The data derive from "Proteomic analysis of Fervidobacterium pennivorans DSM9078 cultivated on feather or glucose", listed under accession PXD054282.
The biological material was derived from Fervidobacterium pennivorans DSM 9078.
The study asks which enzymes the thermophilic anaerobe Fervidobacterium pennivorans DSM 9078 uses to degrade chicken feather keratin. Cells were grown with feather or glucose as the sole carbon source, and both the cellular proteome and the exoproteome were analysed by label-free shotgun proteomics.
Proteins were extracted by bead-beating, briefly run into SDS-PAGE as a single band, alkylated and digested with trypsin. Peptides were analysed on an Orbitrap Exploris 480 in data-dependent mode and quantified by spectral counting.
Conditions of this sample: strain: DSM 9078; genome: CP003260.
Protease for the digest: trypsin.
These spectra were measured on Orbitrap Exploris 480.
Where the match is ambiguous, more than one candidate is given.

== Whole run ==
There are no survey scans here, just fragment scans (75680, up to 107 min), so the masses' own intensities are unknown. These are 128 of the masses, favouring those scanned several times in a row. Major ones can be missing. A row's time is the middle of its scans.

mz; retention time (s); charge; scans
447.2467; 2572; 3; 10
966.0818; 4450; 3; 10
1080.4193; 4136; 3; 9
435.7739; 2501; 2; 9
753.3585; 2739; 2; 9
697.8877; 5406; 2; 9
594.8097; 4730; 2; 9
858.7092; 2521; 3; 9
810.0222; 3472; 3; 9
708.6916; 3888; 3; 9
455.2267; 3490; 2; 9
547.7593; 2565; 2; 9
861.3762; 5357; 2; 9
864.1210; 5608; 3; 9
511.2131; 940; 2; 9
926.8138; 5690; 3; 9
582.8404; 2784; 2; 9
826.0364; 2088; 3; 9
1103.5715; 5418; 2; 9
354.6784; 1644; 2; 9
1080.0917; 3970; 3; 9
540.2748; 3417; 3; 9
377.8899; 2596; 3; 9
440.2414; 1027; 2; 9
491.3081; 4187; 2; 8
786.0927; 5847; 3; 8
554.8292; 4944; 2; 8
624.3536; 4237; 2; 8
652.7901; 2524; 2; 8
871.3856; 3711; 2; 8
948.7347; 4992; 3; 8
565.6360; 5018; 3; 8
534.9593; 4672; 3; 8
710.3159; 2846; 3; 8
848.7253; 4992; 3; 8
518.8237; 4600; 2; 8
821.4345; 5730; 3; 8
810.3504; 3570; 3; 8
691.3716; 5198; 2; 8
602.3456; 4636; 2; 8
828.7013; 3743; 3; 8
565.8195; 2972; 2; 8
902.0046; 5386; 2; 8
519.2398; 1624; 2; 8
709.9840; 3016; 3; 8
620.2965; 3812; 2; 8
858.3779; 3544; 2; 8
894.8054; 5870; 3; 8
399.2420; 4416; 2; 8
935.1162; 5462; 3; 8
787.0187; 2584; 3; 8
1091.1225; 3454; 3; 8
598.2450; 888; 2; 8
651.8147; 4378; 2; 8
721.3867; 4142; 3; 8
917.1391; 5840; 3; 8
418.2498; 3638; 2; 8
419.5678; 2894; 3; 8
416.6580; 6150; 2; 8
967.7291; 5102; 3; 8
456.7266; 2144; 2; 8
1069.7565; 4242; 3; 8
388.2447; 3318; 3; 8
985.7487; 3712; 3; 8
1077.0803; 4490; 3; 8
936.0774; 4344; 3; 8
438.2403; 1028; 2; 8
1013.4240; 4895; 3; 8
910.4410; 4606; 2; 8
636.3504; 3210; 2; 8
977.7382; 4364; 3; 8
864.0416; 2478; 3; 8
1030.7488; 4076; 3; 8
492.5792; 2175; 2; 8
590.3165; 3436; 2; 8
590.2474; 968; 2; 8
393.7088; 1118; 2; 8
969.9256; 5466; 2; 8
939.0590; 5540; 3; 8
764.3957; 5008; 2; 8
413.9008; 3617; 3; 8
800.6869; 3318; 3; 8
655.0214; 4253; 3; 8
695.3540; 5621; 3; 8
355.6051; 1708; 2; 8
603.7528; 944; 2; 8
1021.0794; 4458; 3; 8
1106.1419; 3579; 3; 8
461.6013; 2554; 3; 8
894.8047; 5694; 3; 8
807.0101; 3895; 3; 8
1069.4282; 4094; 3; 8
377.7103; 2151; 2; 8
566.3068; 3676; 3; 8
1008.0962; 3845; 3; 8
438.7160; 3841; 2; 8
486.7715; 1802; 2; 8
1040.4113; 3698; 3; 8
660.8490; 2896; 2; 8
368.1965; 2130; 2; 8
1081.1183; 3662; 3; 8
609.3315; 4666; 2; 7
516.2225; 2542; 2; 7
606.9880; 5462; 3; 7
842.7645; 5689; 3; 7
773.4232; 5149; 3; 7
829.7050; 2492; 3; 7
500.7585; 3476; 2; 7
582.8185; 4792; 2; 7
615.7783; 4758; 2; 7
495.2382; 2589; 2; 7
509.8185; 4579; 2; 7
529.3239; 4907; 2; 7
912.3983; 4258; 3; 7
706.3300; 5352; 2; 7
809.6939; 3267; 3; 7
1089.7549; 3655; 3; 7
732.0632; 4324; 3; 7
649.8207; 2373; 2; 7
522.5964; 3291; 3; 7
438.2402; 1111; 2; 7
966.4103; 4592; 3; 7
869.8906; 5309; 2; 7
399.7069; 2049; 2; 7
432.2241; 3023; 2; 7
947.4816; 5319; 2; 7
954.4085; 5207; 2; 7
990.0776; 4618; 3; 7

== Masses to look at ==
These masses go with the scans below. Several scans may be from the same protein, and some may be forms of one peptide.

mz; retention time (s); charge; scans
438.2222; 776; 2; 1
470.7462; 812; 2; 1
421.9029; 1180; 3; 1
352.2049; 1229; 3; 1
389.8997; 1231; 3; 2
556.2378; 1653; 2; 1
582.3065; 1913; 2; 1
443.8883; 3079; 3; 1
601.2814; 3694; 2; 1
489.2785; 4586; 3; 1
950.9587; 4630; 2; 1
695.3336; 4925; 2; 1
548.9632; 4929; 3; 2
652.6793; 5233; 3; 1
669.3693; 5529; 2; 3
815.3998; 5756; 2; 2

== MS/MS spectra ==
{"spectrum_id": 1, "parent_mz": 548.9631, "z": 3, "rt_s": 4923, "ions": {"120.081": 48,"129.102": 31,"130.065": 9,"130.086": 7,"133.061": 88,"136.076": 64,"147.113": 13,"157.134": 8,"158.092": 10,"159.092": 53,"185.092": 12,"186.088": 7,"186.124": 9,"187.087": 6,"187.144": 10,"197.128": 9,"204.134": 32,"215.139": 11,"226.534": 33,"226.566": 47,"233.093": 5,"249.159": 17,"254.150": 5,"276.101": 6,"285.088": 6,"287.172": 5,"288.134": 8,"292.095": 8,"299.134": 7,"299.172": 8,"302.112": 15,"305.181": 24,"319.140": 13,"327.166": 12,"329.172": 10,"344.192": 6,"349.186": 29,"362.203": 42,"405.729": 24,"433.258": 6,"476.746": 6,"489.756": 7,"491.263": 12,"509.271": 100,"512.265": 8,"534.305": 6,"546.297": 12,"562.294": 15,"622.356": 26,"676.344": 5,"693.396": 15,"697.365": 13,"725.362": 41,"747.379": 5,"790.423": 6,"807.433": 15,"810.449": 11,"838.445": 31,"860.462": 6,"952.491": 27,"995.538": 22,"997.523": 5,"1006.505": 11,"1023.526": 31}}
Likeliest peptide: YIREYLNAIFGTGK
Match probability: 0.99
Fragment annotation: 120.081 -> imm. F; 129.102 -> y1-H2O; 130.086 -> y1-NH3; 136.076 -> imm. Y; 147.113 -> y1; 158.092 -> int(NA-CO); 186.088 -> int(NA); 186.124 -> y2-H2O; 204.134 -> y2; 249.159 -> a2; 287.172 -> y3-H2O; 299.172 -> int(LNA); 305.181 -> y3; 344.192 -> y4-H2O; 362.203 -> y4; 433.258 -> b3; 476.746 -> b7++; 491.263 -> y5-H2O; 509.271 -> y5; 512.265 -> b8++; 534.305 -> a4; 562.294 -> b4; 622.356 -> y6; 693.396 -> y7; 697.365 -> a5; 725.362 -> b5; 807.433 -> y8; 810.449 -> a6; 838.445 -> b6; 952.491 -> b7; 1006.505 -> b8-NH3; 1023.526 -> b8

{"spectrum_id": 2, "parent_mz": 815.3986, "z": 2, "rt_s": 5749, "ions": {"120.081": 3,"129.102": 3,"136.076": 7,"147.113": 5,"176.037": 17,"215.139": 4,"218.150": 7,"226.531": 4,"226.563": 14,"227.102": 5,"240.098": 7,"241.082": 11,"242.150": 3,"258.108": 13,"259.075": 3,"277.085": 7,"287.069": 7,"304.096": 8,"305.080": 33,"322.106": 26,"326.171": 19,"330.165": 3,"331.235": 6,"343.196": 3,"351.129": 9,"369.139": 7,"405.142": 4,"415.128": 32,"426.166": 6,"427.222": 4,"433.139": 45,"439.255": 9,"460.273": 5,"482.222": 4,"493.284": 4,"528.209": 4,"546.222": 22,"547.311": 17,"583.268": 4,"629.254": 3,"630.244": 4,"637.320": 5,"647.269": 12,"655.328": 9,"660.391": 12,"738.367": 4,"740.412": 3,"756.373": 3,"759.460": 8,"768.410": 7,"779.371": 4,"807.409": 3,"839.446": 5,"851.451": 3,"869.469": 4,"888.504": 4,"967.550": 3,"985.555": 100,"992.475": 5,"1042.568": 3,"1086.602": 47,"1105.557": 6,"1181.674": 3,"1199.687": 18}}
Likeliest peptide: FDYVLNVVFNEDR
Match probability: 0.90
Fragment annotation: 120.081 -> imm. F; 136.076 -> imm. Y; 426.166 -> b3; 779.371 -> y6; 992.475 -> y8; 1105.557 -> y9

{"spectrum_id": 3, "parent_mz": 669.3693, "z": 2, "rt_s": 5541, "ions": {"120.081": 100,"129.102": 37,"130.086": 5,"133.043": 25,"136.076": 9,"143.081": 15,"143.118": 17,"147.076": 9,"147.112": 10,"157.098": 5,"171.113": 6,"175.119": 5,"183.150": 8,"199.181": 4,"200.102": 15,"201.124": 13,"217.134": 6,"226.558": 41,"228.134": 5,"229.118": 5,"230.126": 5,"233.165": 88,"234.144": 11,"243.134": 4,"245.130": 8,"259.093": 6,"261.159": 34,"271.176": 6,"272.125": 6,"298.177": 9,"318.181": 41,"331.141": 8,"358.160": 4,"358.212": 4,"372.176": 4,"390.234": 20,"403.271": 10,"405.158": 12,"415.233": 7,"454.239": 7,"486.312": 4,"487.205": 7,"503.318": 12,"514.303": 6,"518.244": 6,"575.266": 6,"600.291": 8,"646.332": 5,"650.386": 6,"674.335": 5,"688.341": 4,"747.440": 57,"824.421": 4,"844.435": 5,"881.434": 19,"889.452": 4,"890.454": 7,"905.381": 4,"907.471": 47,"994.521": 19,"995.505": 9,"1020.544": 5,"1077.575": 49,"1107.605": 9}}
Likeliest peptide: FLGIC[Carbamidomethyl]PFLGVSK
Match probability: 0.99
Fragment annotation: 120.081 -> imm. F; 129.102 -> y1-H2O; 130.086 -> y1-NH3; 133.043 -> imm. C(cam); 143.118 -> int(LG-CO); 147.112 -> y1; 157.098 -> int(GV); 171.113 -> int(LG); 217.134 -> int(PF-CO); 233.165 -> a2; 234.144 -> y2; 245.130 -> int(PF); 261.159 -> b2; 318.181 -> b3; 331.141 -> int(GIC[Carbamidomethyl]); 358.212 -> int(PFL); 390.234 -> y4; 405.158 -> int(C[Carbamidomethyl]PF); 415.233 -> int(PFLG); 454.239 -> y8++; 503.318 -> y5; 514.303 -> int(PFLGV); 518.244 -> int(IC[Carbamidomethyl]PF); 650.386 -> y6; 688.341 -> b6; 747.440 -> y7; 889.452 -> y8-H2O; 907.471 -> y8; 1020.544 -> y9; 1077.575 -> y10
Probably co-isolated: AAGVDIEELIIGAKDAYEK/3 at m/z 669.02, with 143.081 -> b2; 200.102 -> b3; 881.434 -> y8; 994.521 -> y9; 1107.605 -> y10

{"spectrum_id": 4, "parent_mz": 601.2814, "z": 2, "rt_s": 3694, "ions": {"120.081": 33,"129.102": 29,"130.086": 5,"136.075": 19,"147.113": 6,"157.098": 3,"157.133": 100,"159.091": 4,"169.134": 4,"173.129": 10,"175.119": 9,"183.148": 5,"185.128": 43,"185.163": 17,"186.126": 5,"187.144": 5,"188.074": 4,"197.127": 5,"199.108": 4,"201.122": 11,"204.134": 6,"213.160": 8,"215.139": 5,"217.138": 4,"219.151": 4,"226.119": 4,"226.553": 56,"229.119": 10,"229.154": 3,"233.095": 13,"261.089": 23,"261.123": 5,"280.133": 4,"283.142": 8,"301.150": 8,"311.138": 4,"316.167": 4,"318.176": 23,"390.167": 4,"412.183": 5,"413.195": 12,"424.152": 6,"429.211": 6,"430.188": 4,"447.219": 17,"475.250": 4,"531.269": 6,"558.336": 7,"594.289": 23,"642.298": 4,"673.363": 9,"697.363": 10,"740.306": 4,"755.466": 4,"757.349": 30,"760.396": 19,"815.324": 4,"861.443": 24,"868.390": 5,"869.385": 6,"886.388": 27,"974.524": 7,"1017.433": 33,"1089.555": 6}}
Likeliest peptide: AIMEYFENGK
Match probability: 0.99
Fragment annotation: 120.081 -> imm. F; 129.102 -> y1-H2O; 130.086 -> y1-NH3; 136.075 -> imm. Y; 147.113 -> y1; 157.133 -> a2; 185.128 -> b2; 204.134 -> y2; 233.095 -> int(ME-CO); 261.089 -> int(ME); 283.142 -> int(YF-CO); 301.150 -> y3-NH3; 311.138 -> int(YF); 316.167 -> b3; 318.176 -> y3; 424.152 -> int(MEY); 429.211 -> y4-H2O; 430.188 -> y4-NH3; 447.219 -> y4; 594.289 -> y5; 757.349 -> y6; 868.390 -> y7-H2O; 869.385 -> y7-H2O isotope; 886.388 -> y7; 1017.433 -> y8

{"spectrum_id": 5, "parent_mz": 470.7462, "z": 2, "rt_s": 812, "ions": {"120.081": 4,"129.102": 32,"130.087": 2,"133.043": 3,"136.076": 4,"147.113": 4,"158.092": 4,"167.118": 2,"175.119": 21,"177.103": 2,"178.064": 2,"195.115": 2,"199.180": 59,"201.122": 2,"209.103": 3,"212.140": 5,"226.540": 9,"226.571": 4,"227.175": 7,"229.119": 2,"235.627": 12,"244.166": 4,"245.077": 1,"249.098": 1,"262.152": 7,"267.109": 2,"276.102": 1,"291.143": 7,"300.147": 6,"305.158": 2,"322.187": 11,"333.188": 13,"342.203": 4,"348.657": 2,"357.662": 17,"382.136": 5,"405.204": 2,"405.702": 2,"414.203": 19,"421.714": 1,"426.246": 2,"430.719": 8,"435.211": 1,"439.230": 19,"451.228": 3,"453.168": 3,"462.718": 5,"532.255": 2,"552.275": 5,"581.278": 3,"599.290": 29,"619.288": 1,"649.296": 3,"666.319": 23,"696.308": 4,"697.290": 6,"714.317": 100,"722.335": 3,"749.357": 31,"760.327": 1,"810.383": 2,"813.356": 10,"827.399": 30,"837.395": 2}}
Likeliest peptide: IIDEHASR
Match probability: 0.99
Fragment annotation: 158.092 -> y1-NH3; 175.119 -> y1; 199.180 -> a2; 201.122 -> int(ID-CO); 209.103 -> int(HA); 227.175 -> b2; 229.119 -> int(ID); 235.627 -> y4++; 245.077 -> int(DE); 249.098 -> int(EH-H2O); 262.152 -> y2; 267.109 -> int(EH); 291.143 -> y5-H2O++; 300.147 -> y5++; 333.188 -> y3; 342.203 -> b3; 348.657 -> y6-H2O++; 357.662 -> y6++; 382.136 -> int(DEH); 414.203 -> y7++; 581.278 -> y5-H2O; 599.290 -> y5; 696.308 -> y6-H2O; 697.290 -> y6-NH3; 714.317 -> y6; 827.399 -> y7

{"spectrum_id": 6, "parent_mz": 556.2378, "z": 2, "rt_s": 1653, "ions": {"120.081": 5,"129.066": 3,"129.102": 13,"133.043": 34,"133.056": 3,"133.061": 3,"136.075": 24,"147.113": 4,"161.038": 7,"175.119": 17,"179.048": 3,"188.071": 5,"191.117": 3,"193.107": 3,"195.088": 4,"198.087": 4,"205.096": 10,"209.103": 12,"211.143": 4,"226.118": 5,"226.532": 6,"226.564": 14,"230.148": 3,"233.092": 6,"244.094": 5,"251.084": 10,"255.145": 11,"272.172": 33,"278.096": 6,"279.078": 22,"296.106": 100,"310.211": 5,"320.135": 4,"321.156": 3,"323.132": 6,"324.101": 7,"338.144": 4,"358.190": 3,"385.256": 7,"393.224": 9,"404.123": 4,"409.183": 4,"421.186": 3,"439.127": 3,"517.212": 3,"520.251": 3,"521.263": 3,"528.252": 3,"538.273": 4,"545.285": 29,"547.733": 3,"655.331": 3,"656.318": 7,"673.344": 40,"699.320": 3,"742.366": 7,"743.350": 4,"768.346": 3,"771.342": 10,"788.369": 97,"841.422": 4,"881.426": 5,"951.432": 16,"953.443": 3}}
Likeliest peptide: unassigned

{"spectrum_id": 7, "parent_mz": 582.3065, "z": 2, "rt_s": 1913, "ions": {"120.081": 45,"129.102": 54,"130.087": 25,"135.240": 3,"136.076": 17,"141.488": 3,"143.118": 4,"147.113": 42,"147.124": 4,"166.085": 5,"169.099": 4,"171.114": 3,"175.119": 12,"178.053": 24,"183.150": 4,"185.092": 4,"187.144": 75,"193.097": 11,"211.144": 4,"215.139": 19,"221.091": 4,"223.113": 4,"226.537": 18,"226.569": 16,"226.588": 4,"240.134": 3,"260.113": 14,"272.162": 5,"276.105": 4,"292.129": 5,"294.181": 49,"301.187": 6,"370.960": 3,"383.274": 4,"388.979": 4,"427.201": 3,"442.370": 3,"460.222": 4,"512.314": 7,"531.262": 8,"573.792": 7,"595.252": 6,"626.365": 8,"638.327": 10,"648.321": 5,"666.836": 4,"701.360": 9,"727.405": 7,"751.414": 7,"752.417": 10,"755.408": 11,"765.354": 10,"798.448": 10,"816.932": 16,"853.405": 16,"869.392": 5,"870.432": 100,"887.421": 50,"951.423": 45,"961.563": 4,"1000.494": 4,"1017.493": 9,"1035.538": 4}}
Likeliest peptide: RLLENEDFK
Match probability: 0.99
Fragment annotation: 120.081 -> imm. F; 129.102 -> y1-H2O; 130.087 -> y1-NH3; 147.113 -> y1; 294.181 -> y2; 383.274 -> b3; 427.201 -> b7-NH3++; 512.314 -> b4; 573.792 -> p-NH3++; 626.365 -> b5; 727.405 -> a6; 755.408 -> b6; 853.405 -> b7-NH3; 870.432 -> b7; 1017.493 -> b8
Probably co-isolated: TIGEGLSM[Oxidation]GER/2 at m/z 583.28, with 175.119 -> y1; 215.139 -> b2; 272.162 -> b3; 595.252 -> y5; 765.354 -> y7; 951.423 -> y9

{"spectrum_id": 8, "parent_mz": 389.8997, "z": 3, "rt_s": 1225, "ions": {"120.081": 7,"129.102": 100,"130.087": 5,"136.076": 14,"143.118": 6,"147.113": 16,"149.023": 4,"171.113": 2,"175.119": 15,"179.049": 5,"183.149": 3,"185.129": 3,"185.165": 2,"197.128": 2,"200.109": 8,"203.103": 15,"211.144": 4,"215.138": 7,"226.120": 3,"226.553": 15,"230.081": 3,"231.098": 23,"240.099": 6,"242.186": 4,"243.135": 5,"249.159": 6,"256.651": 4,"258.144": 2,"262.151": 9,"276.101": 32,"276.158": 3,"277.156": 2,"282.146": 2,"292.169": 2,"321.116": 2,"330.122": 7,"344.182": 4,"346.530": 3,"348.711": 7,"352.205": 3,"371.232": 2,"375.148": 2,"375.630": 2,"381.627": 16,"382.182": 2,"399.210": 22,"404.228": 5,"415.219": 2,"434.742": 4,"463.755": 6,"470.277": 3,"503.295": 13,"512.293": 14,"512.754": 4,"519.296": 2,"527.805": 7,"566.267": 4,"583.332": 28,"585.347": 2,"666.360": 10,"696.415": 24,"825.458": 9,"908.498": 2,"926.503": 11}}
Likeliest peptide: IKTEIALHSR
Match probability: 0.99
Fragment annotation: 175.119 -> y1; 200.109 -> y3++; 242.186 -> b2; 256.651 -> y4++; 262.151 -> y2; 292.169 -> y5++; 344.182 -> int(TEI); 348.711 -> y6++; 352.205 -> y9+++; 382.182 -> y3-NH3; 399.210 -> y3; 404.228 -> y7-H2O++; 415.219 -> int(TEIA); 463.755 -> y8++; 512.293 -> y4; 519.296 -> y9-NH3++; 527.805 -> y9++; 583.332 -> y5; 696.415 -> y6; 825.458 -> y7; 908.498 -> y8-H2O; 926.503 -> y8

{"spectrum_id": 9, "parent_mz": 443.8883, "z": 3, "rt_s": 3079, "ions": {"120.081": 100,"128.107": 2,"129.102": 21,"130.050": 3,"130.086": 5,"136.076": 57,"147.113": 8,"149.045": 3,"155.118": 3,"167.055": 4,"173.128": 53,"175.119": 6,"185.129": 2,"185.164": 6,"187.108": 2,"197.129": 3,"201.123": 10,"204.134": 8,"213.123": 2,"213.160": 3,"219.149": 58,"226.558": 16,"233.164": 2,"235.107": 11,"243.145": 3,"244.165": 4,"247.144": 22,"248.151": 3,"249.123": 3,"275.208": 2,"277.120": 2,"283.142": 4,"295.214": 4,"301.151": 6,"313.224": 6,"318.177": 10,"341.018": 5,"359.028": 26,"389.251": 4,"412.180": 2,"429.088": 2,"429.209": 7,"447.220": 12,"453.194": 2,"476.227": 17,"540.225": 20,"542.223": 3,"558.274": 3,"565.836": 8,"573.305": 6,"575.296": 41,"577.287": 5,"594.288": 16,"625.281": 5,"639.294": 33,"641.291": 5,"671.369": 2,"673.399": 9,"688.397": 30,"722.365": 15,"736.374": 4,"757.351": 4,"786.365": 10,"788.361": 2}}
Compared with scan 4, the neutral mass is about 128.09 Da heavier. The peaks in common include that scan's y1, y2, y3, y4, y5 and y6. Moved by the same mass: scan 4's b2 to 313.224 (b3 here).
Likeliest peptide: KAIMEYFENGK
Match probability: 0.99
Fragment annotation: 120.081 -> imm. F; 129.102 -> y1-H2O; 130.086 -> y1-NH3; 136.076 -> imm. Y; 147.113 -> y1; 187.108 -> y2-NH3; 204.134 -> y2; 295.214 -> b3-H2O; 301.151 -> y3-NH3; 313.224 -> b3; 318.177 -> y3; 429.209 -> y4-H2O; 447.220 -> y4; 573.305 -> b5; 594.288 -> y5; 736.374 -> b6; 757.351 -> y6

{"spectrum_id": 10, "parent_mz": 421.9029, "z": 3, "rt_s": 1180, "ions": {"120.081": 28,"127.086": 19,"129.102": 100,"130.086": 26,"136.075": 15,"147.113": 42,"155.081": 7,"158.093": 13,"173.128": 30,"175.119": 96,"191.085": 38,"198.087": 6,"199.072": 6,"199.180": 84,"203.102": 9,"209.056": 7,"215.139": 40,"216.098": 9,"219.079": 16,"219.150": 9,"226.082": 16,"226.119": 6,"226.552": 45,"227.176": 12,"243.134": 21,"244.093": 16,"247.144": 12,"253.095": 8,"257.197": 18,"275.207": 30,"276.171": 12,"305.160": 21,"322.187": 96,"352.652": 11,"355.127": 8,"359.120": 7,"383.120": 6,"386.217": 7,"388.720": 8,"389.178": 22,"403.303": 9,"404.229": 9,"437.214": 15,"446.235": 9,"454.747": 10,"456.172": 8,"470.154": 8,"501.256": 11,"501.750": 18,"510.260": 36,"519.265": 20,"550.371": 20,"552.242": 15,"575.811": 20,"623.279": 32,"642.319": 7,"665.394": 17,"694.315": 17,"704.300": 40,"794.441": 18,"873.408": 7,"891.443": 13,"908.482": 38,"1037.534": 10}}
Likeliest peptide: LLENEDFKKK
Match probability: 0.99
Fragment annotation: 120.081 -> imm. F; 129.102 -> y1-H2O; 130.086 -> y1-NH3; 147.113 -> y1; 199.180 -> a2; 227.176 -> b2; 257.197 -> y2-H2O; 275.207 -> y2; 359.120 -> int(NED); 388.720 -> y6-H2O++; 403.303 -> y3; 446.235 -> y7-NH3++; 454.747 -> y7++; 510.260 -> y8-H2O++; 519.265 -> y8++; 550.371 -> y4; 575.811 -> y9++; 665.394 -> y5; 794.441 -> y6; 891.443 -> y7-NH3; 908.482 -> y7; 1037.534 -> y8

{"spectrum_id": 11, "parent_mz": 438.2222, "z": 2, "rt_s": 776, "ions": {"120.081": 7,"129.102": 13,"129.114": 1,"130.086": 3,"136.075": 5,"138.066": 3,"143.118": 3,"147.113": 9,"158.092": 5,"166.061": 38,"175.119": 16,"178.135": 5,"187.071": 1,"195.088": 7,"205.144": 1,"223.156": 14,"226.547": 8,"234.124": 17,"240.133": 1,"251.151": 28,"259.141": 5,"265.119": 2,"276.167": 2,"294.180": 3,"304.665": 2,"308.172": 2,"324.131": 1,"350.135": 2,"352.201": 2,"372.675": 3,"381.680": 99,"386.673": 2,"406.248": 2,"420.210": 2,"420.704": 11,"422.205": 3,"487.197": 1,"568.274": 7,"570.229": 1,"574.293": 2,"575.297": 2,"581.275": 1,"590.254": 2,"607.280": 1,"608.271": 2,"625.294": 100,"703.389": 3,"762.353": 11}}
Likeliest peptide: IHGEYTR
Match probability: 0.99
Fragment annotation: 129.114 -> imm. R; 136.075 -> imm. Y; 158.092 -> y1-NH3; 175.119 -> y1; 187.071 -> int(GE); 195.088 -> int(HG); 223.156 -> a2; 251.151 -> b2; 259.141 -> y2-NH3; 265.119 -> int(YT); 276.167 -> y2; 308.172 -> b3; 324.131 -> int(HGE); 350.135 -> int(GEY); 372.675 -> y6-H2O++; 381.680 -> y6++; 422.205 -> y3-NH3; 487.197 -> int(HGEY); 568.274 -> y4; 607.280 -> y5-H2O; 608.271 -> y5-NH3; 625.294 -> y5; 762.353 -> y6

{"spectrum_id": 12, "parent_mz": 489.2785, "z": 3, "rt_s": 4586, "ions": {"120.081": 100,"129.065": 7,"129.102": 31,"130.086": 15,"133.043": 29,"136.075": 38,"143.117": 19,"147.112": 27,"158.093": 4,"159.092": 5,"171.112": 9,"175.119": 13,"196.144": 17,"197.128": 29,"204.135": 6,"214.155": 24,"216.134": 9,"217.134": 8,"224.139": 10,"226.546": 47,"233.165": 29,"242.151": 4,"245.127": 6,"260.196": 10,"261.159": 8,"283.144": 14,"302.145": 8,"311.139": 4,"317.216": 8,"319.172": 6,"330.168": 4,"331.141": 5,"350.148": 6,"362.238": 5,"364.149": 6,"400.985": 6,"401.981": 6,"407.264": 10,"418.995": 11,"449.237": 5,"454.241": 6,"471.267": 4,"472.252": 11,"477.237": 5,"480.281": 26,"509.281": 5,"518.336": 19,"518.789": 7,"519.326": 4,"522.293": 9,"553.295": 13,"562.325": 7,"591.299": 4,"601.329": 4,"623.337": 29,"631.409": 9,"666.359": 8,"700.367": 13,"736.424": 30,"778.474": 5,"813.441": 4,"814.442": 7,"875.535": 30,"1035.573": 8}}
Against scan 3, this peptide measures about 128.09 Da heavier. Recurring here: that scan's b2 and y1. Shifted by that mass: that scan's y2 to 362.238 (y3 here), y4 to 518.336 (y5 here), y5 to 631.409 (y6 here), y6 to 778.474 (y7 here), y7 to 875.535 (y8 here).
Likeliest peptide: FLGIC[Carbamidomethyl]PFLGVSKK
Match probability: 0.99
Fragment annotation: 120.081 -> imm. F; 129.102 -> y1-H2O; 130.086 -> y1-NH3; 133.043 -> imm. C(cam); 147.112 -> y1; 233.165 -> a2; 261.159 -> b2; 331.141 -> int(GIC[Carbamidomethyl]); 362.238 -> y3; 509.281 -> y9-H2O++; 518.336 -> y5; 591.299 -> b5; 601.329 -> int(PFLGVS); 631.409 -> y6; 778.474 -> y7; 875.535 -> y8; 1035.573 -> y9

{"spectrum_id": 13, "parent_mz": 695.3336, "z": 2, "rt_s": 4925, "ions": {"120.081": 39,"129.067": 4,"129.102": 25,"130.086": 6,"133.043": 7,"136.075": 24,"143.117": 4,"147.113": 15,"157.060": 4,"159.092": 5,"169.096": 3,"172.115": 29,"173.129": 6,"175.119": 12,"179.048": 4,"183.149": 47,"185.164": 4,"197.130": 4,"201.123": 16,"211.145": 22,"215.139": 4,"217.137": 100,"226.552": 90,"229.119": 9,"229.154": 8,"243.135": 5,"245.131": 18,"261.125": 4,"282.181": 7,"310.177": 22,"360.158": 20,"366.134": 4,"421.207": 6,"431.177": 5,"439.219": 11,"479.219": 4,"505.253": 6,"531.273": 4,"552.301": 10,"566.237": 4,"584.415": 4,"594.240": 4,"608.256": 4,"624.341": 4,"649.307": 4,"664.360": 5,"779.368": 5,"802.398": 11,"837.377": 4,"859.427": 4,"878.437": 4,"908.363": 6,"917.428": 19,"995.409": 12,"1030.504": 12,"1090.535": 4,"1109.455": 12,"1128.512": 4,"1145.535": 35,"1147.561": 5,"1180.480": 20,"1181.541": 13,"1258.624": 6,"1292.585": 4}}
Likeliest peptide: MIDIDSYIEYK
Match probability: 0.99
Fragment annotation: 129.102 -> y1-H2O; 130.086 -> y1-NH3; 136.075 -> imm. Y; 147.113 -> y1; 217.137 -> a2; 245.131 -> b2; 310.177 -> y2; 360.158 -> b3; 421.207 -> y3-H2O; 431.177 -> int(DIDS); 439.219 -> y3; 552.301 -> y4; 802.398 -> y6; 917.428 -> y7; 1030.504 -> y8; 1128.512 -> y9-NH3; 1145.535 -> y9; 1258.624 -> y10

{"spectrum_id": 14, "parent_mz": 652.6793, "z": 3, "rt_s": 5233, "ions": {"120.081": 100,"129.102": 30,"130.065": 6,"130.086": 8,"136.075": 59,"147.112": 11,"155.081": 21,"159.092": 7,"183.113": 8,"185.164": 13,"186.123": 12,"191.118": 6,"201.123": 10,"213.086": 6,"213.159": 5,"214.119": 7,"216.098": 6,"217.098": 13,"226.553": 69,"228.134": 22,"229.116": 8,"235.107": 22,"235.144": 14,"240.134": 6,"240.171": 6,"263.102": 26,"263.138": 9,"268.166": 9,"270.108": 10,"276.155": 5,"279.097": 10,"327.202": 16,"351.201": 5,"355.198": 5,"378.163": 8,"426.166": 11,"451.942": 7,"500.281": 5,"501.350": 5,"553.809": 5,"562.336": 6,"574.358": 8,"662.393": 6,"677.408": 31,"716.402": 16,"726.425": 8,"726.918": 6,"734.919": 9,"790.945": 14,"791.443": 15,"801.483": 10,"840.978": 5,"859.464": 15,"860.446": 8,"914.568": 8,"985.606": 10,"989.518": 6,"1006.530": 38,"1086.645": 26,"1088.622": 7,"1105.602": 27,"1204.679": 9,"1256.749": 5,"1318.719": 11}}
Relative to scan 2, this peptide measures about 326.23 Da heavier. Shared peaks include scan 2's b3. Moved by the same mass: that scan's y6 to 1105.602 (y9 here), y8 to 1318.719 (y11 here).
Likeliest peptide: FDYVLNVVFNEDRVVK
Match probability: 0.99
Fragment annotation: 120.081 -> imm. F; 129.102 -> y1-H2O; 130.086 -> y1-NH3; 136.075 -> imm. Y; 147.112 -> y1; 235.107 -> a2; 263.102 -> b2; 327.202 -> int(VLN); 378.163 -> int(DYV); 426.166 -> b3; 501.350 -> y4; 716.402 -> y12++; 859.464 -> y7; 1006.530 -> y8; 1105.602 -> y9; 1204.679 -> y10; 1318.719 -> y11

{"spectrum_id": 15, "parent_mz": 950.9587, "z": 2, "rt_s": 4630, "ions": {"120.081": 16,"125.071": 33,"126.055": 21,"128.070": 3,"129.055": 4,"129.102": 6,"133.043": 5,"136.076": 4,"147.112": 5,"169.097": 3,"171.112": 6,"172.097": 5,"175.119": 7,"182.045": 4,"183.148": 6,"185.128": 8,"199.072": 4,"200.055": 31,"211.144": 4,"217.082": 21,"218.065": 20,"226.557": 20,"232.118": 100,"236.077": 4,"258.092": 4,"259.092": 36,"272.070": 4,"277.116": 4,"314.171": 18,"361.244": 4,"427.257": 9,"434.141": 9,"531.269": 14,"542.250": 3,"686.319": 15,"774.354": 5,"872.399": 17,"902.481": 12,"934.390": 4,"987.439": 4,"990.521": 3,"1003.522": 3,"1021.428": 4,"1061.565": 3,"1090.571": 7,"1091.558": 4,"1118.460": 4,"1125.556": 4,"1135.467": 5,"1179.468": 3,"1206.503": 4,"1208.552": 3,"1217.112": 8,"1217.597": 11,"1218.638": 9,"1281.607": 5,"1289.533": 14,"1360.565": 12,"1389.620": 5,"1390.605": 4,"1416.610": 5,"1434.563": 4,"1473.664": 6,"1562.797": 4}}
Likeliest peptide: IAEIIAGNMDWPGNNER isolated at M+1
Match probability: 0.99
Fragment annotation: 175.119 -> y1; 185.128 -> b2; 314.171 -> b3; 427.257 -> b4; 686.319 -> y6; 872.399 -> y7; 987.439 -> y8; 1118.460 -> y9; 1289.533 -> y11; 1360.565 -> y12; 1473.664 -> y13

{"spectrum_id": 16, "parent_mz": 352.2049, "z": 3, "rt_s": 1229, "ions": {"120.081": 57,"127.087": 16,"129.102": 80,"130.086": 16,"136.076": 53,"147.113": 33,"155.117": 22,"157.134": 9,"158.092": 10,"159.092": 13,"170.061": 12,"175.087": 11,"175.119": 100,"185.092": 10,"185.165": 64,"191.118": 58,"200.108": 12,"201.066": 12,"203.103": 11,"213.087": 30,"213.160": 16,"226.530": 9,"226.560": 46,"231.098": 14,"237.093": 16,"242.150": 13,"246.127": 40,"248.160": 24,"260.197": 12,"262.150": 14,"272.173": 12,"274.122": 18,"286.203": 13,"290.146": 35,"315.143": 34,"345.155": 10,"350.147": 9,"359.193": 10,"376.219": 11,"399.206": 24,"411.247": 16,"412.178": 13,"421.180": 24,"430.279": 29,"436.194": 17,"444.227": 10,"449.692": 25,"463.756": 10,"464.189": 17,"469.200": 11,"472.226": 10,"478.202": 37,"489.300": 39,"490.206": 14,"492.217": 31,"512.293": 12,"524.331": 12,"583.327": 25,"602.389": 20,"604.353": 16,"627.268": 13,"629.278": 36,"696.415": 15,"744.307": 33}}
Against scan 8, this peptide measures about 113.08 Da lighter. Shared peaks include that scan's y1, y2, y3, y3++, y4, y5, y6 and y8++.
Likeliest peptide: KTEIALHSR
Match probability: 0.99
Fragment annotation: 158.092 -> y1-NH3; 175.119 -> y1; 200.108 -> y3++; 262.150 -> y2; 359.193 -> b3; 399.206 -> y3; 463.756 -> y8++; 512.293 -> y4; 583.327 -> y5; 696.415 -> y6

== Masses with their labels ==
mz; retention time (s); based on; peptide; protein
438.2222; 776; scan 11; IHGEYTR; CotH protein (H9UEC7)
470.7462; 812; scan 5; IIDEHASR; CotH protein (H9UEC7)
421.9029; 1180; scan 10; LLENEDFKKK; CotH protein (H9UEC7)
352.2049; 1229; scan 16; KTEIALHSR; CotH protein (H9UEC7)
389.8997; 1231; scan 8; IKTEIALHSR; CotH protein (H9UEC7)
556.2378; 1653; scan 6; unassigned; -
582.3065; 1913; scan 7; RLLENEDFK; CotH protein (H9UEC7)
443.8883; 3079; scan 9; KAIMEYFENGK; CotH protein (H9UEC7)
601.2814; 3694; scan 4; AIMEYFENGK; CotH protein (H9UEC7)
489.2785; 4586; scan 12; FLGIC[Carbamidomethyl]PFLGVSKK; rnfA
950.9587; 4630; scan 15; IAEIIAGNMDWPGNNER isolated at M+1; CotH protein (H9UEC7)
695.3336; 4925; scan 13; MIDIDSYIEYK; CotH protein (H9UEC7)
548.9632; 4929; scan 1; YIREYLNAIFGTGK; CotH protein (H9UEC7)
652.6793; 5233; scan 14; FDYVLNVVFNEDRVVK; CotH protein (H9UEC7)
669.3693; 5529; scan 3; FLGIC[Carbamidomethyl]PFLGVSK; rnfA
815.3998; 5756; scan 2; FDYVLNVVFNEDR; CotH protein (H9UEC7)

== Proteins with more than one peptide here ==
- Scans 1, 2, 4, 5, 7, 8, 9, 10, 11, 13, 14, 15 and 16: 13 peptides of CotH protein (Ferpe_1819, H9UEC7). These scans cover residues 177-187, 198-204, 349-376, 438-448, 453-486 and 513-526 of its 526 residues.
- Scans 3 and 12: 2 peptides of Ion-translocating oxidoreductase complex subunit A (rnfA, H9U9Z8). These scans cover residues 21-33 of its 190 residues.